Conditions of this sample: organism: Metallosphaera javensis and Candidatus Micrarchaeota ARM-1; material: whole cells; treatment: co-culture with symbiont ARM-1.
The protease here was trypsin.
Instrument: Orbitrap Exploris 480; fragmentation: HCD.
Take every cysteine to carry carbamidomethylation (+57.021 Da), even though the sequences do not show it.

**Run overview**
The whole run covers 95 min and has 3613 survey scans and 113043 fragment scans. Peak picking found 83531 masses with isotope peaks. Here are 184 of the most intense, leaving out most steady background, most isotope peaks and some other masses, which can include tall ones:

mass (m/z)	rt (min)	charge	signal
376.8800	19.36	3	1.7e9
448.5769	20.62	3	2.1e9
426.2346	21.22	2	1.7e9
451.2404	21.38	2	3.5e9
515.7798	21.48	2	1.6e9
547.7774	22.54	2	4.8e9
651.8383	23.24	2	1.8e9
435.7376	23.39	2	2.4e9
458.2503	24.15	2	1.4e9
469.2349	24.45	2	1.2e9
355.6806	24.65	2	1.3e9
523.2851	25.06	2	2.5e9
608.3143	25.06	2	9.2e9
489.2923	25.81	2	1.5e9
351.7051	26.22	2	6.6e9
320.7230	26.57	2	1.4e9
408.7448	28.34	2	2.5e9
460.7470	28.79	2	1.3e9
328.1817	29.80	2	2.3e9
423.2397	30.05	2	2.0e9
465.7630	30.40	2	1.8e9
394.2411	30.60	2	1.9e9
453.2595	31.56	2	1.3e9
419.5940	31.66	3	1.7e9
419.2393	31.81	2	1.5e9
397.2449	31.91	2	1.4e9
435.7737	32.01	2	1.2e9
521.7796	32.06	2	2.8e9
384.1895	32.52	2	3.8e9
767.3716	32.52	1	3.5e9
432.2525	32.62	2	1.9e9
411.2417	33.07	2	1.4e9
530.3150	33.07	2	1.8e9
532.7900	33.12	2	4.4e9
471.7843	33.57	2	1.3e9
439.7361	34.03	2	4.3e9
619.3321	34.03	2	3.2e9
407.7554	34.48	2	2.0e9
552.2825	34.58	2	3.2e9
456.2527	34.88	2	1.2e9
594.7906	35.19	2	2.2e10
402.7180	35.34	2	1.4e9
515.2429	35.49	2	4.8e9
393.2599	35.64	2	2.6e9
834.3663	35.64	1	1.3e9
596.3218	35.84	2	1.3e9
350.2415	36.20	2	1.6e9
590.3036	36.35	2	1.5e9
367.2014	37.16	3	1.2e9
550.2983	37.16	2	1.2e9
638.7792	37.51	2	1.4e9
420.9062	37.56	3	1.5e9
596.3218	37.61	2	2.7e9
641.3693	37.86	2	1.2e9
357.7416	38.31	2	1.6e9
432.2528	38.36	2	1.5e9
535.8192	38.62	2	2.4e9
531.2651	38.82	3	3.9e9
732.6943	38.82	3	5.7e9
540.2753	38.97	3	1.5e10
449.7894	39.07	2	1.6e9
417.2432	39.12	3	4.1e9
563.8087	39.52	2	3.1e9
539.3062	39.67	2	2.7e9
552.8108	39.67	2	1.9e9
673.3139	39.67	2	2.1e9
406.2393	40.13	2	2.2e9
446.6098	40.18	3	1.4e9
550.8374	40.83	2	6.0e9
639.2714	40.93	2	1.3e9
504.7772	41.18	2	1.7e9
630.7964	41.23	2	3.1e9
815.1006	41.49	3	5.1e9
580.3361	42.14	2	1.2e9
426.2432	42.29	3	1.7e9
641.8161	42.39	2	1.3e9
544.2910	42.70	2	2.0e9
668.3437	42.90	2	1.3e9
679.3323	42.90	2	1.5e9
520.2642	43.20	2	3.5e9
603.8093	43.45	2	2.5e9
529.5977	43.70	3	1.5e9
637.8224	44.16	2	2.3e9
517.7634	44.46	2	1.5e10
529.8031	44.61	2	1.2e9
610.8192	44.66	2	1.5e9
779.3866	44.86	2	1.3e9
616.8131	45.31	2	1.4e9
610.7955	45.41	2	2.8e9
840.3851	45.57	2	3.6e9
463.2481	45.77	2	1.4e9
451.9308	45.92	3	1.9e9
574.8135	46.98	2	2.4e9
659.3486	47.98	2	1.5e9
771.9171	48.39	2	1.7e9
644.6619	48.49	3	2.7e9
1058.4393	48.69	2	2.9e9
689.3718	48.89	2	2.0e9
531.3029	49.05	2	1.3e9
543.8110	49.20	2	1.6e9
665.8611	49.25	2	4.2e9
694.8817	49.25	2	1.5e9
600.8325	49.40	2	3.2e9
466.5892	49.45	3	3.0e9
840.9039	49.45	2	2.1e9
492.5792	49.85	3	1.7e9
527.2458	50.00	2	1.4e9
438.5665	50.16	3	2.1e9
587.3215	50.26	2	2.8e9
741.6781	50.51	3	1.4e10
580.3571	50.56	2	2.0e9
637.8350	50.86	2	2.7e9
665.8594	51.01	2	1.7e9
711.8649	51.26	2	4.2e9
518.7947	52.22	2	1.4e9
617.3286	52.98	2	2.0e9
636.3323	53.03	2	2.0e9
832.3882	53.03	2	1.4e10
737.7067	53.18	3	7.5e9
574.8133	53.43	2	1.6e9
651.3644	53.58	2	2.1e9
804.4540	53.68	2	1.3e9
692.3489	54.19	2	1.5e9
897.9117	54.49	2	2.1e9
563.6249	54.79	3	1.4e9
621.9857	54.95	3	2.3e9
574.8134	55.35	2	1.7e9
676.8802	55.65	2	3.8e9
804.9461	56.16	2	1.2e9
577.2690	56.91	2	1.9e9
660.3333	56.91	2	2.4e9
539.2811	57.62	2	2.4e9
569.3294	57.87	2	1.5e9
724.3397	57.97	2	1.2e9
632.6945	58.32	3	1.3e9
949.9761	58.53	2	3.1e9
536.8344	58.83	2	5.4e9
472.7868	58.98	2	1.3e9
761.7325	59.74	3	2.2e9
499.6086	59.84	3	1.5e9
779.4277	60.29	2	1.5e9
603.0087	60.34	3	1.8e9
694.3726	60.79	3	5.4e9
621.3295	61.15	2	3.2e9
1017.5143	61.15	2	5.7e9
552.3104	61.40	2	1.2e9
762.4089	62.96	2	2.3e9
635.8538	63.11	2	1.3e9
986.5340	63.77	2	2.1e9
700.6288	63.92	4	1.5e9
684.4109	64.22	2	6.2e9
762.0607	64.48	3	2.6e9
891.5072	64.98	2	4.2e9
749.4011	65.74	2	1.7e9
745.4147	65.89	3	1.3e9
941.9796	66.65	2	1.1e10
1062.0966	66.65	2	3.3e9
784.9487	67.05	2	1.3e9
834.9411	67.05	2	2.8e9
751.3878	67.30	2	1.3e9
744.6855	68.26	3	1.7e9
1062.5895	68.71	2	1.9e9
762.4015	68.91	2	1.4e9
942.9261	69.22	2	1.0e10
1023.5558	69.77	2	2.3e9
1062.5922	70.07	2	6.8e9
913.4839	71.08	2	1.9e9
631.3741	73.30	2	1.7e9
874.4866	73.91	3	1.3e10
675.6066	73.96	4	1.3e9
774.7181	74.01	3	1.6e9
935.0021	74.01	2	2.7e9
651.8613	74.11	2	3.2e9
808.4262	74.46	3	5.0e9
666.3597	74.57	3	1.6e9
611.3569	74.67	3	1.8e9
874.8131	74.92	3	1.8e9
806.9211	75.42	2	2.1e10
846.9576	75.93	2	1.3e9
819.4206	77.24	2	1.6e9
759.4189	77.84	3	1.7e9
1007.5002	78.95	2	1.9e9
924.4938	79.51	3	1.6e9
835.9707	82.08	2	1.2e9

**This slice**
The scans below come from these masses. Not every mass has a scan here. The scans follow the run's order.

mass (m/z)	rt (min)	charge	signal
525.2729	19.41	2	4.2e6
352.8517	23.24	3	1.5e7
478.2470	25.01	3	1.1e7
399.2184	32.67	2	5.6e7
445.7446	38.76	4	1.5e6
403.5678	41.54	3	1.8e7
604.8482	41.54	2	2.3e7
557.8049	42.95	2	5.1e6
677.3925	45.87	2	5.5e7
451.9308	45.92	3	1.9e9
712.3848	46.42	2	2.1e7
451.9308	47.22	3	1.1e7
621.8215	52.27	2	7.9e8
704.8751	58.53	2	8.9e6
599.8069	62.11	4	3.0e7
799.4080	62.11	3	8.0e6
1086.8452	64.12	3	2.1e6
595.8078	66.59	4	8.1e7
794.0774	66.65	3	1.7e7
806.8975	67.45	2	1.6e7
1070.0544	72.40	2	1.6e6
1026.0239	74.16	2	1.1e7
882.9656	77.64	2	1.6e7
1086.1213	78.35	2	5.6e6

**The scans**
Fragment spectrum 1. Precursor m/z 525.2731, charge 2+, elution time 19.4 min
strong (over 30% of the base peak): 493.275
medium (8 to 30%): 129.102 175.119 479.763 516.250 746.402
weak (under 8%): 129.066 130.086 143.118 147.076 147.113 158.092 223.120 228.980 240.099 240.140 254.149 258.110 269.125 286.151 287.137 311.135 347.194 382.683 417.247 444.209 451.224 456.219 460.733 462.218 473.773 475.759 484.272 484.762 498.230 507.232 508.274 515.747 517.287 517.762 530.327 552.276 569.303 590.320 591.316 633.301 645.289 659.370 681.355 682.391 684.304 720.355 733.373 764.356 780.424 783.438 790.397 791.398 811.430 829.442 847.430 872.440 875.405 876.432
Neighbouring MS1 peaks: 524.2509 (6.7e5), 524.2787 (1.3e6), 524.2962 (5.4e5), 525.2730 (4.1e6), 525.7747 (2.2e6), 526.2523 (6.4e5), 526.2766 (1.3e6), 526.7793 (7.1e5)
Suggested sequence: M(ox)RSEILER
Confidence in the match: good, 90%
Ions assigned: 493.28 is precursor-CH4SO++ | 175.12 is y1 | 746.40 is y6 | 811.43 is b7-CH4SO | 158.09 is y1-NH3 | 530.33 is y4 | 682.39 is b6-CH4SO | 286.15 is y2-H2O | 417.25 is y3 | 633.30 is b5 | 456.22 is b4-CH4SO | 569.30 is b5-CH4SO | 287.14 is y2-NH3 | 659.37 is y5

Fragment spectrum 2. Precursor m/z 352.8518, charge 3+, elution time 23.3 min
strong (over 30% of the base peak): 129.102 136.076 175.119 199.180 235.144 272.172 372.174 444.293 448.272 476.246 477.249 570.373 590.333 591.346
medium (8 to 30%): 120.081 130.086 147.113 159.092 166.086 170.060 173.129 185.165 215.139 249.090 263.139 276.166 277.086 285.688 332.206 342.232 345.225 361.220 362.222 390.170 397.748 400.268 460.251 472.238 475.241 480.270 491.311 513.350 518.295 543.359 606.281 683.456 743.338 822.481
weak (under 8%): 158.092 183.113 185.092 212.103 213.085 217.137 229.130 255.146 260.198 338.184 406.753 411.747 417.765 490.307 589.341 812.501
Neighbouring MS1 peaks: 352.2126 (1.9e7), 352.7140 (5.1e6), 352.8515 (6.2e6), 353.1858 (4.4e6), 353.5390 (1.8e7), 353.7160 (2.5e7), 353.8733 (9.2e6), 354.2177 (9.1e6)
Suggested sequence: ISLHMYHR
Confidence in the match: firm, 99%
Ions assigned: 136.08 is Y immonium | 175.12 is y1 | 372.17 is y5++ | 606.28 is y4 | 173.13 is a2 | 743.34 is y5 | 475.24 is y3 | 158.09 is y1-NH3 | 338.18 is internal SLH | 183.11 is b2-H2O

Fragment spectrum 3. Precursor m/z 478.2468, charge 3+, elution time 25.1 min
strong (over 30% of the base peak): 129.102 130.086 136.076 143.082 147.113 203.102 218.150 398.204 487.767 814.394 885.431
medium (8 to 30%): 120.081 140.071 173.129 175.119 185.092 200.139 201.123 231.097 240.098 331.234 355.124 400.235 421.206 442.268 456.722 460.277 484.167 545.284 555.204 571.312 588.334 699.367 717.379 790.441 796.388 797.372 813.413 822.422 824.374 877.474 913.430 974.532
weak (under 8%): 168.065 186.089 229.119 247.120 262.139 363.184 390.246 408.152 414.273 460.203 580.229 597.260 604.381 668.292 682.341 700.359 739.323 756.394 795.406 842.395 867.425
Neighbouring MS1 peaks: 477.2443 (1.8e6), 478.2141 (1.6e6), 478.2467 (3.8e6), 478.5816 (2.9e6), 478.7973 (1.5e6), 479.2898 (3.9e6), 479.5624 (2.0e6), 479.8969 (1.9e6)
Suggested sequence: TEIDPSGETLSKR
Confidence in the match: firm, 99%
Ions assigned: 487.77 is y9++ | 203.10 is a2 | 231.10 is b2 | 877.47 is y8 | 790.44 is y7 | 974.53 is y9 | 545.28 is y10++ | 175.12 is y1 | 604.38 is y5 | 390.25 is y3

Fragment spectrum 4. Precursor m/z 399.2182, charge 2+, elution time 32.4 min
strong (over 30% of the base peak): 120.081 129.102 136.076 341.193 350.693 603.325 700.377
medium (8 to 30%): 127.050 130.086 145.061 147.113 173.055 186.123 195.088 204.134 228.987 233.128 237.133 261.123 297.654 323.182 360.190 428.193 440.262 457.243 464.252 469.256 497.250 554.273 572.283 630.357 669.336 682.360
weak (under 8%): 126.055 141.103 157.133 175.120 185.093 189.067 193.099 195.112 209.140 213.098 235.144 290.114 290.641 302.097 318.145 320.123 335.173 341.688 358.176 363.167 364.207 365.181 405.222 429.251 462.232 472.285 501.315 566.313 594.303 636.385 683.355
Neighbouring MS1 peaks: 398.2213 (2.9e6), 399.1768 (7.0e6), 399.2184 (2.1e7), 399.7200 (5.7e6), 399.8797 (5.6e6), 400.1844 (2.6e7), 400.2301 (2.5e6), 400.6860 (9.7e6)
Suggested sequence: PPYVHGK
Confidence in the match: firm, 99%
Ions assigned: 700.38 is y6 | 341.19 is y3 | 350.69 is y6++ | 136.08 is Y immonium | 603.33 is y5 | 129.10 is y1-H2O | 204.13 is y2 | 147.11 is y1 | 440.26 is y4 | 497.25 is internal PYVH | 261.12 is internal PY | 130.09 is y1-NH3 | 297.65 is b5++ | 323.18 is y3-H2O | 233.13 is internal PY-CO | 195.09 is internal HG | 360.19 is internal PYV | 457.24 is b4 | 186.12 is y2-H2O | 237.13 is internal VH | 554.27 is internal PYVHG | 358.18 is b3 | 429.25 is a4 | 594.30 is b5 | 209.14 is internal VH-CO | 195.11 is b2 | 683.36 is y6-NH3

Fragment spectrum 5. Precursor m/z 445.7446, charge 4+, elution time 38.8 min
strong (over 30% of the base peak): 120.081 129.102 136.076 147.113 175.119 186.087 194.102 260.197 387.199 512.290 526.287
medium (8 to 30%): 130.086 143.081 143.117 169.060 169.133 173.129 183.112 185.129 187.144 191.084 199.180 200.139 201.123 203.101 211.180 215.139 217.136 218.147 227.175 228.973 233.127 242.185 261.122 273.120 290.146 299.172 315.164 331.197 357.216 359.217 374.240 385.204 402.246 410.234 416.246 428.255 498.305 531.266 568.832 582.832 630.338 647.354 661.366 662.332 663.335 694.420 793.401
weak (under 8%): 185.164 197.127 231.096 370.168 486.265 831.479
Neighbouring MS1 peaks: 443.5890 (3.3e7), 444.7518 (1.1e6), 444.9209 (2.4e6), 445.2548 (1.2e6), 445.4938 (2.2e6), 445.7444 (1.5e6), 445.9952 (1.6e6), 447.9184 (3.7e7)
Suggested sequence: LIRDPVHGYIEVPDR isolated at M+1
Confidence in the match: firm, 99%
Ions assigned: 387.20 is y3 | 526.29 is b9++ | 175.12 is y1 | 136.08 is Y immonium | 194.10 is y3++ | 199.18 is a2 | 694.42 is b6 | 647.35 is b11++ | 416.25 is b7++ | 290.15 is y2 | 582.83 is b10++ | 498.31 is b4 | 273.12 is y2-NH3 | 227.18 is b2 | 370.17 is y3-NH3 | 831.48 is b7 | 486.27 is y4

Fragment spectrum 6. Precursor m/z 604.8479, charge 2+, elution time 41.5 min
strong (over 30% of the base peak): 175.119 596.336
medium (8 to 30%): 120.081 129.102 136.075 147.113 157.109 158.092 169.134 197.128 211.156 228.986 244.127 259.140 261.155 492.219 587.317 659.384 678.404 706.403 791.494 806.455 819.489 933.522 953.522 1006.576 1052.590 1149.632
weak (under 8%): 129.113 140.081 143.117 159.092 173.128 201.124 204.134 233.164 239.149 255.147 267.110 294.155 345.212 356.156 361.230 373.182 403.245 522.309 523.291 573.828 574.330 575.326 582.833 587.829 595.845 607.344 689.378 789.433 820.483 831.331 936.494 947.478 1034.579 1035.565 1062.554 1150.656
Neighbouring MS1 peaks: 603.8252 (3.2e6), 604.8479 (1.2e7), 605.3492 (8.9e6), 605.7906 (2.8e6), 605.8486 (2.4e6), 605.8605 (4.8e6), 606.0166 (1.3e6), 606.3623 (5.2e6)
Suggested sequence: RVFFGVLNTR
Confidence in the match: firm, 99%
Ions assigned: 596.34 is precursor-NH3++ | 175.12 is y1 | 1052.59 is y9 | 953.52 is y8 | 120.08 is F immonium | 819.49 is b7 | 706.40 is b6 | 806.46 is y7 | 157.11 is y1-H2O | 659.38 is y6 | 791.49 is a7 | 158.09 is y1-NH3 | 259.14 is y2-NH3 | 373.18 is y3-NH3 | 689.38 is b6-NH3 | 1034.58 is b9 | 129.11 is a1 | 1035.57 is y9-NH3 | 595.85 is precursor-H2O++ | 403.25 is b3 | 239.15 is b2-NH3 | 789.43 is y7-NH3 | 936.49 is y8-NH3

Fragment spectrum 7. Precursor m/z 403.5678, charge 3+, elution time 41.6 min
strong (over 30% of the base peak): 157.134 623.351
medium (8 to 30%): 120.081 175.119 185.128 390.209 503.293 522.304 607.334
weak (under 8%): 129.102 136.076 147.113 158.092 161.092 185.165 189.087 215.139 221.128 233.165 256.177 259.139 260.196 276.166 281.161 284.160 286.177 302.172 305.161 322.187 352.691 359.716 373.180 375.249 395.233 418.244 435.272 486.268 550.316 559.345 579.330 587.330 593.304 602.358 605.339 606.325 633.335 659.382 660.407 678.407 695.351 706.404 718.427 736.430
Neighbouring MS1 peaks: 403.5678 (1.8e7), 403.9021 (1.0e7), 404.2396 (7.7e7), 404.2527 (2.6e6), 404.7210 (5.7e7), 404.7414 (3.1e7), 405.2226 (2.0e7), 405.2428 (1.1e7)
The same neutral mass as scan 6, in a different charge state and at about the same time. Shared peaks include that scan's b6, y1 and y6.
Suggested sequence: RVFFGVLNTR
Confidence in the match: firm, 99%
Ions assigned: 120.08 is b2-NH3++ | 503.29 is y4 | 607.33 is b5 | 175.12 is y1 | 390.21 is y3 | 678.41 is a6 | 706.40 is b6 | 659.38 is y6 | 158.09 is y1-NH3 | 373.18 is y3-NH3 | 375.25 is a3 | 276.17 is y2 | 550.32 is b4 | 256.18 is b2 | 602.36 is y5 | 259.14 is y2-NH3 | 486.27 is y4-NH3

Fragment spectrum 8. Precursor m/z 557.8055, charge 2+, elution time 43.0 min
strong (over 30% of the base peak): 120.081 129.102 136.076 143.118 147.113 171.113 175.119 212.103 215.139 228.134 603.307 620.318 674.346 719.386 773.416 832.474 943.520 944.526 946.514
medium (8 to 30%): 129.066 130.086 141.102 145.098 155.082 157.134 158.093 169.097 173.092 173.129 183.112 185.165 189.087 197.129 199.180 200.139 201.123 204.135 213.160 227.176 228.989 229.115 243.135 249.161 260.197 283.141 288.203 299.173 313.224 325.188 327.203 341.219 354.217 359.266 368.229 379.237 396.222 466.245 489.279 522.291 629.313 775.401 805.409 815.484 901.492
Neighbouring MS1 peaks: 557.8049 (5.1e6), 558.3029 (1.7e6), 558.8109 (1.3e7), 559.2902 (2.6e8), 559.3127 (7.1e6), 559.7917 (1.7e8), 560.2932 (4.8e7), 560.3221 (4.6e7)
Suggested sequence: APNLVMSLNR
Confidence in the match: firm, 99%
Ions assigned: 620.32 is y5 | 719.39 is y6 | 175.12 is y1 | 946.51 is y8 | 832.47 is y7 | 141.10 is a2 | 325.19 is internal PNL | 489.28 is y4 | 283.14 is b3 | 169.10 is b2 | 368.23 is a4 | 396.22 is b4 | 158.09 is y1-NH3 | 327.20 is internal NLV | 522.29 is y9++

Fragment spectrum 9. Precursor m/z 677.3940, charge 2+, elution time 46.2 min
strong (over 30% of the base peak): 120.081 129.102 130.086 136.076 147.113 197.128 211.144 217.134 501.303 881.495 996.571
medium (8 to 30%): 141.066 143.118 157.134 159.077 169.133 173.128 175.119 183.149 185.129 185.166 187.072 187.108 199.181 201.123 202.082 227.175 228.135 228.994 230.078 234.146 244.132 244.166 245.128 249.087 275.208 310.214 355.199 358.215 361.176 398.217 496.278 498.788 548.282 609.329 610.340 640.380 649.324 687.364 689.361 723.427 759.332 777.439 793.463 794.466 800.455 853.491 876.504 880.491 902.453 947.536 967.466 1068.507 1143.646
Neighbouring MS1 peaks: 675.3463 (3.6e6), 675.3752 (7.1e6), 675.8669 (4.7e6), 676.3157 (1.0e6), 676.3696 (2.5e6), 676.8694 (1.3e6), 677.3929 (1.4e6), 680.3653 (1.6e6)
Suggested sequence: IPFPVIADPEKK
Confidence in the match: firm, 99%
Ions assigned: 129.10 is y1-H2O | 996.57 is y9 | 501.30 is y4 | 147.11 is y1 | 120.08 is F immonium | 211.14 is b2 | 881.50 is y8-H2O | 130.09 is y1-NH3 | 183.15 is a2 | 498.79 is y9++ | 800.46 is y7 | 496.28 is internal PVIAD | 275.21 is y2 | 1143.65 is y10 | 355.20 is internal PEK | 687.36 is y6 | 310.21 is internal PVI | 853.49 is b8 | 358.22 is b3

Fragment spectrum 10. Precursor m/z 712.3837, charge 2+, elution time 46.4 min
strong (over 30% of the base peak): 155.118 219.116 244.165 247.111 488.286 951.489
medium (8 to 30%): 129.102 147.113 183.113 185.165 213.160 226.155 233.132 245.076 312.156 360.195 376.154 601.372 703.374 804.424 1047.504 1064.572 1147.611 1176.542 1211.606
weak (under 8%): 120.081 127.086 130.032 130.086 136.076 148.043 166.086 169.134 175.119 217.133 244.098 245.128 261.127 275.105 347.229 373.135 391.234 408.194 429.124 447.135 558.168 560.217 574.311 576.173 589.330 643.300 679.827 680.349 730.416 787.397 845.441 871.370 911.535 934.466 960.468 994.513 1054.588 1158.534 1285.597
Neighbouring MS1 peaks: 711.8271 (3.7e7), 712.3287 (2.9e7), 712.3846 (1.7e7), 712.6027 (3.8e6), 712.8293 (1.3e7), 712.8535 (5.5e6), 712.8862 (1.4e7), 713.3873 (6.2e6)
Suggested sequence: LVM(ox)LFTNNQSIK
Confidence in the match: firm, 99%
Ions assigned: 951.49 is y8 | 360.20 is b3 | 185.17 is a2 | 804.42 is y7 | 1064.57 is y9 | 213.16 is b2 | 147.11 is y1 | 129.10 is y1-H2O | 1147.61 is y10-CH4SO | 1211.61 is y10 | 703.37 is y6 | 130.09 is y1-NH3 | 120.08 is F immonium | 408.19 is internal M(ox)LF | 589.33 is y5 | 347.23 is y3 | 787.40 is y7-NH3 | 934.47 is y8-NH3

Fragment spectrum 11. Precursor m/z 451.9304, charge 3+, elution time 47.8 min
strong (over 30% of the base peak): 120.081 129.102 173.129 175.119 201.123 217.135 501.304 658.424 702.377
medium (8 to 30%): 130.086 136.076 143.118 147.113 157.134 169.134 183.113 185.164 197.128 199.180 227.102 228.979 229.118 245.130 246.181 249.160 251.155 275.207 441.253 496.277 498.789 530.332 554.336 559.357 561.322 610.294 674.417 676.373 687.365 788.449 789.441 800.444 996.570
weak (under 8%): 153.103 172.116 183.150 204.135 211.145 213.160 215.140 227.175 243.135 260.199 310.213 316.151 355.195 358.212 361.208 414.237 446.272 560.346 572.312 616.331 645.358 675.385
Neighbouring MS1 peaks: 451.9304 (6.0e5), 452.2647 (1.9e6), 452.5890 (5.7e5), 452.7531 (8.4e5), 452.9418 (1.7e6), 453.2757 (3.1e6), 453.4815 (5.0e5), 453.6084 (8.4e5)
Same neutral mass as scan 9, at another charge, but 2 min later. Recurring here: scan 9's b3, y1, y2, y4, y6, y7, y9 and y9++.
Suggested sequence: IPFPVIADPEKK
Confidence in the match: firm, 99%
Ions assigned: 129.10 is y1-H2O | 501.30 is y4 | 120.08 is F immonium | 147.11 is y1 | 800.44 is y7 | 996.57 is y9 | 251.16 is y4++ | 498.79 is y9++ | 687.37 is y6 | 554.34 is b5 | 275.21 is y2 | 130.09 is y1-NH3 | 441.25 is y8-H2O++ | 496.28 is internal PVIAD | 211.15 is b2 | 310.21 is internal PVI | 414.24 is y11+++ | 616.33 is y5 | 183.15 is a2 | 355.20 is internal PEK | 358.21 is b3

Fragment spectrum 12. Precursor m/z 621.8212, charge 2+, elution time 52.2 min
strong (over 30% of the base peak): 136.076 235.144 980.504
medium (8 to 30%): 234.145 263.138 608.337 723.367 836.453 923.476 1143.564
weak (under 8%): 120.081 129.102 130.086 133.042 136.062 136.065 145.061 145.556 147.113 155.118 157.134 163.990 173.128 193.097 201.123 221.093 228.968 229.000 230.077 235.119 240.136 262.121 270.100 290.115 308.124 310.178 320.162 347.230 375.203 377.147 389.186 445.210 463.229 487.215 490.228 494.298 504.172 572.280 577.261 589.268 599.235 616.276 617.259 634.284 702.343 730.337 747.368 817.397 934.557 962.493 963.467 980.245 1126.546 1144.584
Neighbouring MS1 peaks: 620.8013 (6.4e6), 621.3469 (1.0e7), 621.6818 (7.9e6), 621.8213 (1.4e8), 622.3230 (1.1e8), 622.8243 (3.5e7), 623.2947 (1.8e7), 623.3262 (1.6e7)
Suggested sequence: no peptide assigned

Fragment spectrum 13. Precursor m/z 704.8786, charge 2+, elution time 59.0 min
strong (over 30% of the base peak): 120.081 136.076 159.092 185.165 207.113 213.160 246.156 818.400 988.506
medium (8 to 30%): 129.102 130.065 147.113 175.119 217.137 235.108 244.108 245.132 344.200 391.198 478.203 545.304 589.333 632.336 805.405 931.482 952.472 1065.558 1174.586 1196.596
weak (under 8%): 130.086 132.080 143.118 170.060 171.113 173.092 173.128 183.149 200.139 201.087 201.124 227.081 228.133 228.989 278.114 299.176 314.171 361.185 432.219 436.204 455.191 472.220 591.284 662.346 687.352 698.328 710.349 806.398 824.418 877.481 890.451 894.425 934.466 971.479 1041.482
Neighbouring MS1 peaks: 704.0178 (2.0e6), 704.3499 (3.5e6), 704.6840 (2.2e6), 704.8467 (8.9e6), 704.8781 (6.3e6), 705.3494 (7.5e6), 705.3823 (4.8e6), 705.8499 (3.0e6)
Relative to scan 10, this peptide measures about 15.01 Da lighter. Shared peaks include that scan's b2, y1 and y5. Moved by the same mass: scan 10's y10 to 1196.60.
Suggested sequence: LVMLFTN(deam)NQSIK
Confidence in the match: good, 90%
Ions assigned: 120.08 is F immonium | 213.16 is b2 | 185.17 is a2 | 952.47 is y8 | 805.41 is y7 | 129.10 is y1-H2O | 589.33 is y5 | 1065.56 is y9 | 1196.60 is y10 | 344.20 is b3 | 147.11 is y1 | 130.09 is y1-NH3 | 934.47 is b8

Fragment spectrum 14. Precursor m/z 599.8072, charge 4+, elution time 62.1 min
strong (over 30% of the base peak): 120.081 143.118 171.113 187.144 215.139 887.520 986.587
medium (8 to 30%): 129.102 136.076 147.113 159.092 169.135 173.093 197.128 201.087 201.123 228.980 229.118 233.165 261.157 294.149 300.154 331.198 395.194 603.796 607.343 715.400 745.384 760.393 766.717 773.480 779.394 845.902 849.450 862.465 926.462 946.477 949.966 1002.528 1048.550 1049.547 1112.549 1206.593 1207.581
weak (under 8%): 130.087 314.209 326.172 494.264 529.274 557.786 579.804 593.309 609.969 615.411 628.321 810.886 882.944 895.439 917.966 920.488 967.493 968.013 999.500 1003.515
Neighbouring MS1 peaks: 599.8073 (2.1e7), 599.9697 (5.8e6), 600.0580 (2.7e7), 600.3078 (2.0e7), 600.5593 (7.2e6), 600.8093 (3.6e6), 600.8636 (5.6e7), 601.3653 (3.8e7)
Suggested sequence: VAEVVAHELAHQWFGN(deam)LVTM(ox)K
Confidence in the match: firm, 98%
Ions assigned: 143.12 is a2 | 120.08 is F immonium | 171.11 is b2 | 395.19 is y3 | 300.15 is b3 | 147.11 is y1 | 926.46 is y8 | 129.10 is y1-H2O | 331.20 is y3-CH4SO | 779.39 is y7 | 862.47 is y8-CH4SO | 294.15 is y2 | 159.09 is W immonium | 715.40 is y7-CH4SO | 845.90 is y14++ | 1049.55 is y9-CH4SO isotope | 1112.55 is y9 | 949.97 is y16++ | 607.34 is y5 | 1048.55 is y9-CH4SO | 494.26 is y4 | 917.97 is y16-CH4SO++ | 999.50 is y17++ | 130.09 is y1-NH3 | 609.97 is y15+++ | 314.21 is internal LVT | 895.44 is b16++

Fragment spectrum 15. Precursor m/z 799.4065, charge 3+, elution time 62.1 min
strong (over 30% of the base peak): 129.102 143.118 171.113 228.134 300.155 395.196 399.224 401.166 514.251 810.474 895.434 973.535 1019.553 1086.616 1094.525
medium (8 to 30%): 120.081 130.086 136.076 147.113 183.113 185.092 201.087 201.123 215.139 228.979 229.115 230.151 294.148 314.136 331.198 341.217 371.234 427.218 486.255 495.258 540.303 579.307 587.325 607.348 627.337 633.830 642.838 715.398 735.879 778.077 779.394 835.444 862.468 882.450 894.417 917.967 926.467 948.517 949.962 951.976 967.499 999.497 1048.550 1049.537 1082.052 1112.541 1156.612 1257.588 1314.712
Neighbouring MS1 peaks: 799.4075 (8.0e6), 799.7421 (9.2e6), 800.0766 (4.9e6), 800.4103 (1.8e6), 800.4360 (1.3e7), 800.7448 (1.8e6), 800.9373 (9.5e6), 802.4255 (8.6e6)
The same neutral mass as scan 14, at another charge and at about the same time. Recurring here: that scan's y2, y3, y5, y7, y8, y9, y16++ and y17++.
Suggested sequence: VAEVVAHELAHQWFGN(deam)LVTM(ox)K
Confidence in the match: firm, 98%
Ions assigned: 300.16 is b3 | 171.11 is b2 | 143.12 is a2 | 399.22 is b4 | 395.20 is y3 | 1094.53 is y9-H2O | 129.10 is y1-H2O | 895.43 is b16++ | 1019.55 is b10 | 779.39 is y7 | 642.84 is b12++ | 120.08 is F immonium | 147.11 is y1 | 331.20 is y3-CH4SO | 1048.55 is y9-CH4SO | 294.15 is y2 | 1112.54 is y9 | 926.47 is y8 | 917.97 is y16-CH4SO++ | 201.09 is internal AE | 967.50 is y17-CH4SO++ | 201.12 is internal VT | 862.47 is y8-CH4SO | 715.40 is y7-CH4SO | 949.96 is y16++ | 999.50 is y17++ | 130.09 is y1-NH3 | 607.35 is y5 | 1156.61 is b11 | 633.83 is b12-H2O++ | 951.98 is b17++ | 183.11 is internal VT-H2O | 735.88 is b13++ | 778.08 is precursor-CH4SO+++ | 230.15 is y2-CH4SO | 948.52 is b9

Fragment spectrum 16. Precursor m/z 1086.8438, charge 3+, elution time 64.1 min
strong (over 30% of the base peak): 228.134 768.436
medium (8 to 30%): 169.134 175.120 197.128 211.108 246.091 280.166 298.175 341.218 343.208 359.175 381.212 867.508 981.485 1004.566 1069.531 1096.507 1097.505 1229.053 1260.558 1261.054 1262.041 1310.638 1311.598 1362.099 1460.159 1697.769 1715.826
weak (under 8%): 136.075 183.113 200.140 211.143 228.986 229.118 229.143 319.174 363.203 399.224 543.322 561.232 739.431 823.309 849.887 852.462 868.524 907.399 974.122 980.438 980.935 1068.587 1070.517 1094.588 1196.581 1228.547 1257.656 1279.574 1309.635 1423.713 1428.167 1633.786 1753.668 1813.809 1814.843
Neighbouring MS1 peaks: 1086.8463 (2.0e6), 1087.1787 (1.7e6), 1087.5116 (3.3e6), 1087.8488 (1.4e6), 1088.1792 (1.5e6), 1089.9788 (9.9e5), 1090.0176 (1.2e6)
Suggested sequence: no peptide assigned

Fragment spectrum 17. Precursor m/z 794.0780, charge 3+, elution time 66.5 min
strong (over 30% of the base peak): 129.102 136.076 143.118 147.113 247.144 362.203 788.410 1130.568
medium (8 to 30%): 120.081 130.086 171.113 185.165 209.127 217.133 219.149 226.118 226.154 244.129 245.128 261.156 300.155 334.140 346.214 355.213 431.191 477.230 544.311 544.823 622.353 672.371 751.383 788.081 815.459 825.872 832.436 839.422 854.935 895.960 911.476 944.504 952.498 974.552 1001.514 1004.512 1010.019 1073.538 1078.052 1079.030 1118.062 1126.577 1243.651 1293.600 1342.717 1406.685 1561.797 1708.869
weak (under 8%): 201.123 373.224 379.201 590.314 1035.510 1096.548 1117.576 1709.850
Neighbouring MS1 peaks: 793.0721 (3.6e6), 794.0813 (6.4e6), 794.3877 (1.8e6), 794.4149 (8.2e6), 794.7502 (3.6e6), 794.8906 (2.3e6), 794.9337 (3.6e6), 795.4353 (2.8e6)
Suggested sequence: VAEVVAHELAHQWFGN(deam)LVTMK
Confidence in the match: tentative, 45%
Also possible: other (tentative, 55%)
Ions assigned: 129.10 is y1-H2O | 147.11 is y1 | 143.12 is a2 | 120.08 is F immonium | 130.09 is y1-NH3 | 300.16 is b3 | 171.11 is b2 | 1001.51 is b18++ | 379.20 is y3 | 1096.55 is y9

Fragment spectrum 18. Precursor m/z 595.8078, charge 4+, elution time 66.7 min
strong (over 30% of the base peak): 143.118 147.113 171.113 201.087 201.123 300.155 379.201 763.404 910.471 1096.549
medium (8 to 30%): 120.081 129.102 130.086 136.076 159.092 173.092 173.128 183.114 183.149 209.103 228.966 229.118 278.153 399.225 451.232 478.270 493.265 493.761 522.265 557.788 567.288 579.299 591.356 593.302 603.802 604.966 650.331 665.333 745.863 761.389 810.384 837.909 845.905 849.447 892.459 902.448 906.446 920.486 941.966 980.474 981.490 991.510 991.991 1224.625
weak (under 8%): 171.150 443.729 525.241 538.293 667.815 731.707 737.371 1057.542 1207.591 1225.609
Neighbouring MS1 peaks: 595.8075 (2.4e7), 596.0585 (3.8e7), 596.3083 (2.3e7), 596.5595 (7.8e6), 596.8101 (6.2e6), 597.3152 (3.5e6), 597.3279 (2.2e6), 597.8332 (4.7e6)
Against scan 15, this peptide measures about 16.00 Da lighter. Recurring here: that scan's b2, b3, b4 and y1. Shifted by that mass: scan 15's y2 to 278.15, y3 to 379.20, y5 to 591.36, y7 to 763.40, y8 to 910.47.
Suggested sequence: VAEVVAHELAHQWFGN(deam)LVTMK
Confidence in the match: firm, 98%
Ions assigned: 143.12 is a2 | 171.11 is b2 | 201.09 is internal AE | 300.16 is b3 | 910.47 is y8 | 379.20 is y3 | 1096.55 is y9 | 763.40 is y7 | 147.11 is y1 | 201.12 is internal VT | 120.08 is F immonium | 129.10 is y1-H2O | 941.97 is y16++ | 278.15 is y2 | 229.12 is internal EV | 906.45 is y15++ | 591.36 is y5 | 991.51 is y17++ | 130.09 is y1-NH3 | 173.09 is internal AE-CO | 603.80 is y10-H2O++ | 159.09 is W immonium | 173.13 is internal VT-CO | 478.27 is y4 | 892.46 is y8-H2O | 183.11 is internal VT-H2O | 209.10 is internal AH | 399.23 is b4 | 451.23 is internal AHEL | 1207.59 is y10-NH3 | 737.37 is y19+++

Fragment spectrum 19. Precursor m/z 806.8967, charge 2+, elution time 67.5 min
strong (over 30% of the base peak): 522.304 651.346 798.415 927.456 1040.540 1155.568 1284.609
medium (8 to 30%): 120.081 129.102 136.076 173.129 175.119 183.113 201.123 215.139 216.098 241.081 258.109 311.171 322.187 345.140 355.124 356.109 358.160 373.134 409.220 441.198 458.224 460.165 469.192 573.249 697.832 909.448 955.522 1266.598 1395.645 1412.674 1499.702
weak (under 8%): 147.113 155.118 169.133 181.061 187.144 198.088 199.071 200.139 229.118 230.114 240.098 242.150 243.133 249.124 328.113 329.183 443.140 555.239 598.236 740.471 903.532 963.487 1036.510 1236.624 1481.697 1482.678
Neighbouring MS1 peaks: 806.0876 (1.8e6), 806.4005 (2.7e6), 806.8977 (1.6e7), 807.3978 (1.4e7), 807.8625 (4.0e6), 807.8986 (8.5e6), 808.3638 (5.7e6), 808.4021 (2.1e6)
Suggested sequence: LSQEDLEFELSFR
Confidence in the match: firm, 99%
Ions assigned: 927.46 is y7 | 798.42 is y6 | 1155.57 is y9 | 1284.61 is y10 | 1040.54 is y8 | 522.30 is y4 | 651.35 is y5 | 409.22 is y3 | 216.10 is internal SQ | 697.83 is y11-H2O++ | 175.12 is y1 | 120.08 is F immonium | 201.12 is b2 | 173.13 is a2 | 1499.70 is y12 | 311.17 is b3-H2O | 1395.65 is y11-NH3 | 1412.67 is y11 | 258.11 is internal QE | 1266.60 is y10-H2O | 909.45 is y7-H2O | 322.19 is y2 | 460.17 is internal SQED | 373.13 is internal QED | 345.14 is internal SQE | 183.11 is b2-H2O | 573.25 is b5 | 355.12 is internal QED-H2O | 441.20 is b4-NH3 | 458.22 is b4 | 358.16 is internal EDL | 215.14 is internal LE-CO | 243.13 is internal LE | 555.24 is b5-H2O | 229.12 is internal DL | 230.11 is internal QE-CO | 1482.68 is y12-NH3 | 329.18 is b3 | 240.10 is internal QE-H2O | 1481.70 is y12-H2O | 198.09 is internal SQ-H2O

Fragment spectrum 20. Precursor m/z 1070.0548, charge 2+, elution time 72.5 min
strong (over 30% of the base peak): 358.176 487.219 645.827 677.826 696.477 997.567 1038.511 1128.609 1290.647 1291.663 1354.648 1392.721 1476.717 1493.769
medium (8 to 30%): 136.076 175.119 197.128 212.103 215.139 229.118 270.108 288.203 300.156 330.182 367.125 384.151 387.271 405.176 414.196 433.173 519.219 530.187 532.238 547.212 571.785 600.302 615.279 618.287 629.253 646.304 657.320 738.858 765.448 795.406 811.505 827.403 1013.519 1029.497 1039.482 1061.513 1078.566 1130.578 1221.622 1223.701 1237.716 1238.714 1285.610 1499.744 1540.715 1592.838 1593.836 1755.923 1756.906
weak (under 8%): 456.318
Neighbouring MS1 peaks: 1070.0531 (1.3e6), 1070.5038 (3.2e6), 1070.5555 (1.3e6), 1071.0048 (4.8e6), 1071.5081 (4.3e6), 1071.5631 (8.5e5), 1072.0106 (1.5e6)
Suggested sequence: LEGNILTLGVTDLGQYM(ox)TGK
Confidence in the match: fair, 65%
Also possible: other (speculative, 35%)
Ions assigned: 136.08 is Y immonium | 1285.61 is y12 | 1499.74 is y14 | 615.28 is y5 | 414.20 is b4 | 215.14 is a2 | 1013.52 is y19++ | 300.16 is b3

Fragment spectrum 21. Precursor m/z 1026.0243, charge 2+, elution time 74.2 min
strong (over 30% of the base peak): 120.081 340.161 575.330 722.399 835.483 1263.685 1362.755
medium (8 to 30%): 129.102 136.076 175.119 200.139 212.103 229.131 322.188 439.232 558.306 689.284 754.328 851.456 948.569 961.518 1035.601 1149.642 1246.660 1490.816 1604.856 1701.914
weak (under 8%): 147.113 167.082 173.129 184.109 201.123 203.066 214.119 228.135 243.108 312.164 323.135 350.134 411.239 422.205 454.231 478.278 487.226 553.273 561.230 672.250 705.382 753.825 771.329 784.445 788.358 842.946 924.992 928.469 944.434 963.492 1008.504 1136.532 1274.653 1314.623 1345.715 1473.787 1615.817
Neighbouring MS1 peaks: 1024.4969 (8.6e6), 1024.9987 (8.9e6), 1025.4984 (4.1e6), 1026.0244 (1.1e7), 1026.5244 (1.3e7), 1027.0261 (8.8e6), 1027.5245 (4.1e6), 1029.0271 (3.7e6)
Suggested sequence: SDFPNQVNNSLIFPGVFR
Confidence in the match: firm, 99%
Ions assigned: 575.33 is y5 | 1263.69 is y11 | 722.40 is y6 | 1362.76 is y12 | 120.08 is F immonium | 340.16 is internal PNQ | 835.48 is y7 | 1035.60 is y9 | 1149.64 is y10 | 212.10 is internal PN | 948.57 is y8 | 175.12 is y1 | 439.23 is internal PNQV | 1490.82 is y13 | 1604.86 is y14 | 1246.66 is y11-NH3 | 558.31 is y5-NH3 | 322.19 is y2 | 851.46 is y15++ | 1701.91 is y15 | 689.28 is b6 | 200.14 is internal QV-CO | 788.36 is b7 | 173.13 is internal SL-CO | 228.14 is internal QV | 478.28 is y4 | 1473.79 is y13-NH3 | 214.12 is internal VN | 553.27 is internal PNQVN | 201.12 is internal SL | 842.95 is y15-NH3++ | 203.07 is b2 | 350.13 is b3 | 243.11 is internal NQ | 561.23 is b5 | 771.33 is b7-NH3 | 1345.72 is y12-NH3 | 924.99 is y16++ | 184.11 is internal PN-CO

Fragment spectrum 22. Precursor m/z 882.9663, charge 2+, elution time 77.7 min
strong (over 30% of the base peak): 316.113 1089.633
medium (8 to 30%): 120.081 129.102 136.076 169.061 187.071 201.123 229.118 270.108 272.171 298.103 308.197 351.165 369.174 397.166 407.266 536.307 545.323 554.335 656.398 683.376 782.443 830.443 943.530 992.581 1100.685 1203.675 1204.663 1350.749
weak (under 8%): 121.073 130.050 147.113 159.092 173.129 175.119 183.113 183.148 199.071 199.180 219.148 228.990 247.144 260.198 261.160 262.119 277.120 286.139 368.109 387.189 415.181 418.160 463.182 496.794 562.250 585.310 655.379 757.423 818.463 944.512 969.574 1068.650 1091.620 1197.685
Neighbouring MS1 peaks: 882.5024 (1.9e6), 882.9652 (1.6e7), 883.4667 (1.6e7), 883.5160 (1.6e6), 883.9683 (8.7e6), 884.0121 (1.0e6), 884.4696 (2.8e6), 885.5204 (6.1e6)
Suggested sequence: E(me)GE(me)AFNPPIVEFFLK
Confidence in the match: speculative, 25%
Also possible: other (fair, 75%)
Ions assigned: 1089.63 is y9 | 120.08 is F immonium | 1203.68 is y10 | 992.58 is y8 | 683.38 is y5 | 545.32 is y9++ | 1350.75 is y11 | 407.27 is y3 | 201.12 is internal VE-CO | 536.31 is internal PPIVE | 129.10 is y1-H2O | 229.12 is internal VE | 782.44 is y6 | 554.34 is y4 | 308.20 is internal PPI | 147.11 is y1 | 415.18 is b4 | 387.19 is a4 | 262.12 is internal FN | 277.12 is internal EF | 562.25 is b5 | 260.20 is y2 | 496.79 is y8++ | 261.16 is internal FL

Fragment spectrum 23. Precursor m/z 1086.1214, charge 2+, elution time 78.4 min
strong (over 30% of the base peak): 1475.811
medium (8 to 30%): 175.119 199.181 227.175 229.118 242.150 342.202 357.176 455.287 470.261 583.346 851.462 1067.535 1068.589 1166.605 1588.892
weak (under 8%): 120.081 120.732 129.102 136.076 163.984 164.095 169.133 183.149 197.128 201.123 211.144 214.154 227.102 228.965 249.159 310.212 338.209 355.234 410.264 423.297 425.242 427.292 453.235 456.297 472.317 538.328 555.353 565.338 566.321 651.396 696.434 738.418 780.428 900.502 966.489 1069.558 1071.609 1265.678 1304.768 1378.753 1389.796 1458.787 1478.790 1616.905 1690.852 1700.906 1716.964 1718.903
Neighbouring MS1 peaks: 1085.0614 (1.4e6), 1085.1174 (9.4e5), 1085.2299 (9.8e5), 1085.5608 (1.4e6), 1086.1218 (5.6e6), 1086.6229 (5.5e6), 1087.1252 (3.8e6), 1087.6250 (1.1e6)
Suggested sequence: LIDLQLPLVVTDAETYLVR
Confidence in the match: firm, 99%
Ions assigned: 1475.81 is y13 | 342.20 is b3 | 470.26 is internal IDLQ | 1166.61 is y10 | 583.35 is b5 | 1588.89 is y14 | 357.18 is internal DLQ | 1067.54 is y9 | 851.46 is y7 | 199.18 is a2 | 455.29 is b4 | 227.18 is b2 | 242.15 is internal LQ | 229.12 is internal ID | 175.12 is y1 | 1265.68 is y11 | 201.12 is internal VT | 696.43 is b6 | 136.08 is Y immonium | 427.29 is a4 | 355.23 is internal LQL | 1716.96 is y15 | 211.14 is internal LP | 566.32 is b5-NH3 | 310.21 is internal PLV | 966.49 is y8 | 1378.75 is y12 | 183.15 is internal LP-CO | 565.34 is b5-H2O | 423.30 is internal LPLV | 555.35 is a5 | 214.15 is internal LQ-CO | 1458.79 is y13-NH3 | 780.43 is y6

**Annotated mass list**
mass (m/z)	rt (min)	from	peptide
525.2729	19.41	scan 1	M(ox)RSEILER
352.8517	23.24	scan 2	ISLHMYHR
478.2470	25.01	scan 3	TEIDPSGETLSKR
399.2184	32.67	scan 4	PPYVHGK
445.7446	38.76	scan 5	LIRDPVHGYIEVPDR isolated at M+1
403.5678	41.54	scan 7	RVFFGVLNTR
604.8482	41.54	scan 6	RVFFGVLNTR
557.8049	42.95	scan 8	APNLVMSLNR
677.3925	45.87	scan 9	IPFPVIADPEKK
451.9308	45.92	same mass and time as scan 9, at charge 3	IPFPVIADPEKK
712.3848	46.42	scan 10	LVM(ox)LFTNNQSIK
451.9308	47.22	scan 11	IPFPVIADPEKK
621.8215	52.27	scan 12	unknown
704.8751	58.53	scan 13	LVMLFTN(deam)NQSIK
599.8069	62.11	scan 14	VAEVVAHELAHQWFGN(deam)LVTM(ox)K
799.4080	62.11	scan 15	VAEVVAHELAHQWFGN(deam)LVTM(ox)K
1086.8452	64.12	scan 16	unknown
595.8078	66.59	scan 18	VAEVVAHELAHQWFGN(deam)LVTMK
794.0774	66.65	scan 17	VAEVVAHELAHQWFGN(deam)LVTMK (only a guess)
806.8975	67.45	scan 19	LSQEDLEFELSFR
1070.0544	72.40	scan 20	LEGNILTLGVTDLGQYM(ox)TGK (uncertain)
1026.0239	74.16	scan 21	SDFPNQVNNSLIFPGVFR
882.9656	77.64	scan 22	E(me)GE(me)AFNPPIVEFFLK (only a guess)
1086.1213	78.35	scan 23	LIDLQLPLVVTDAETYLVR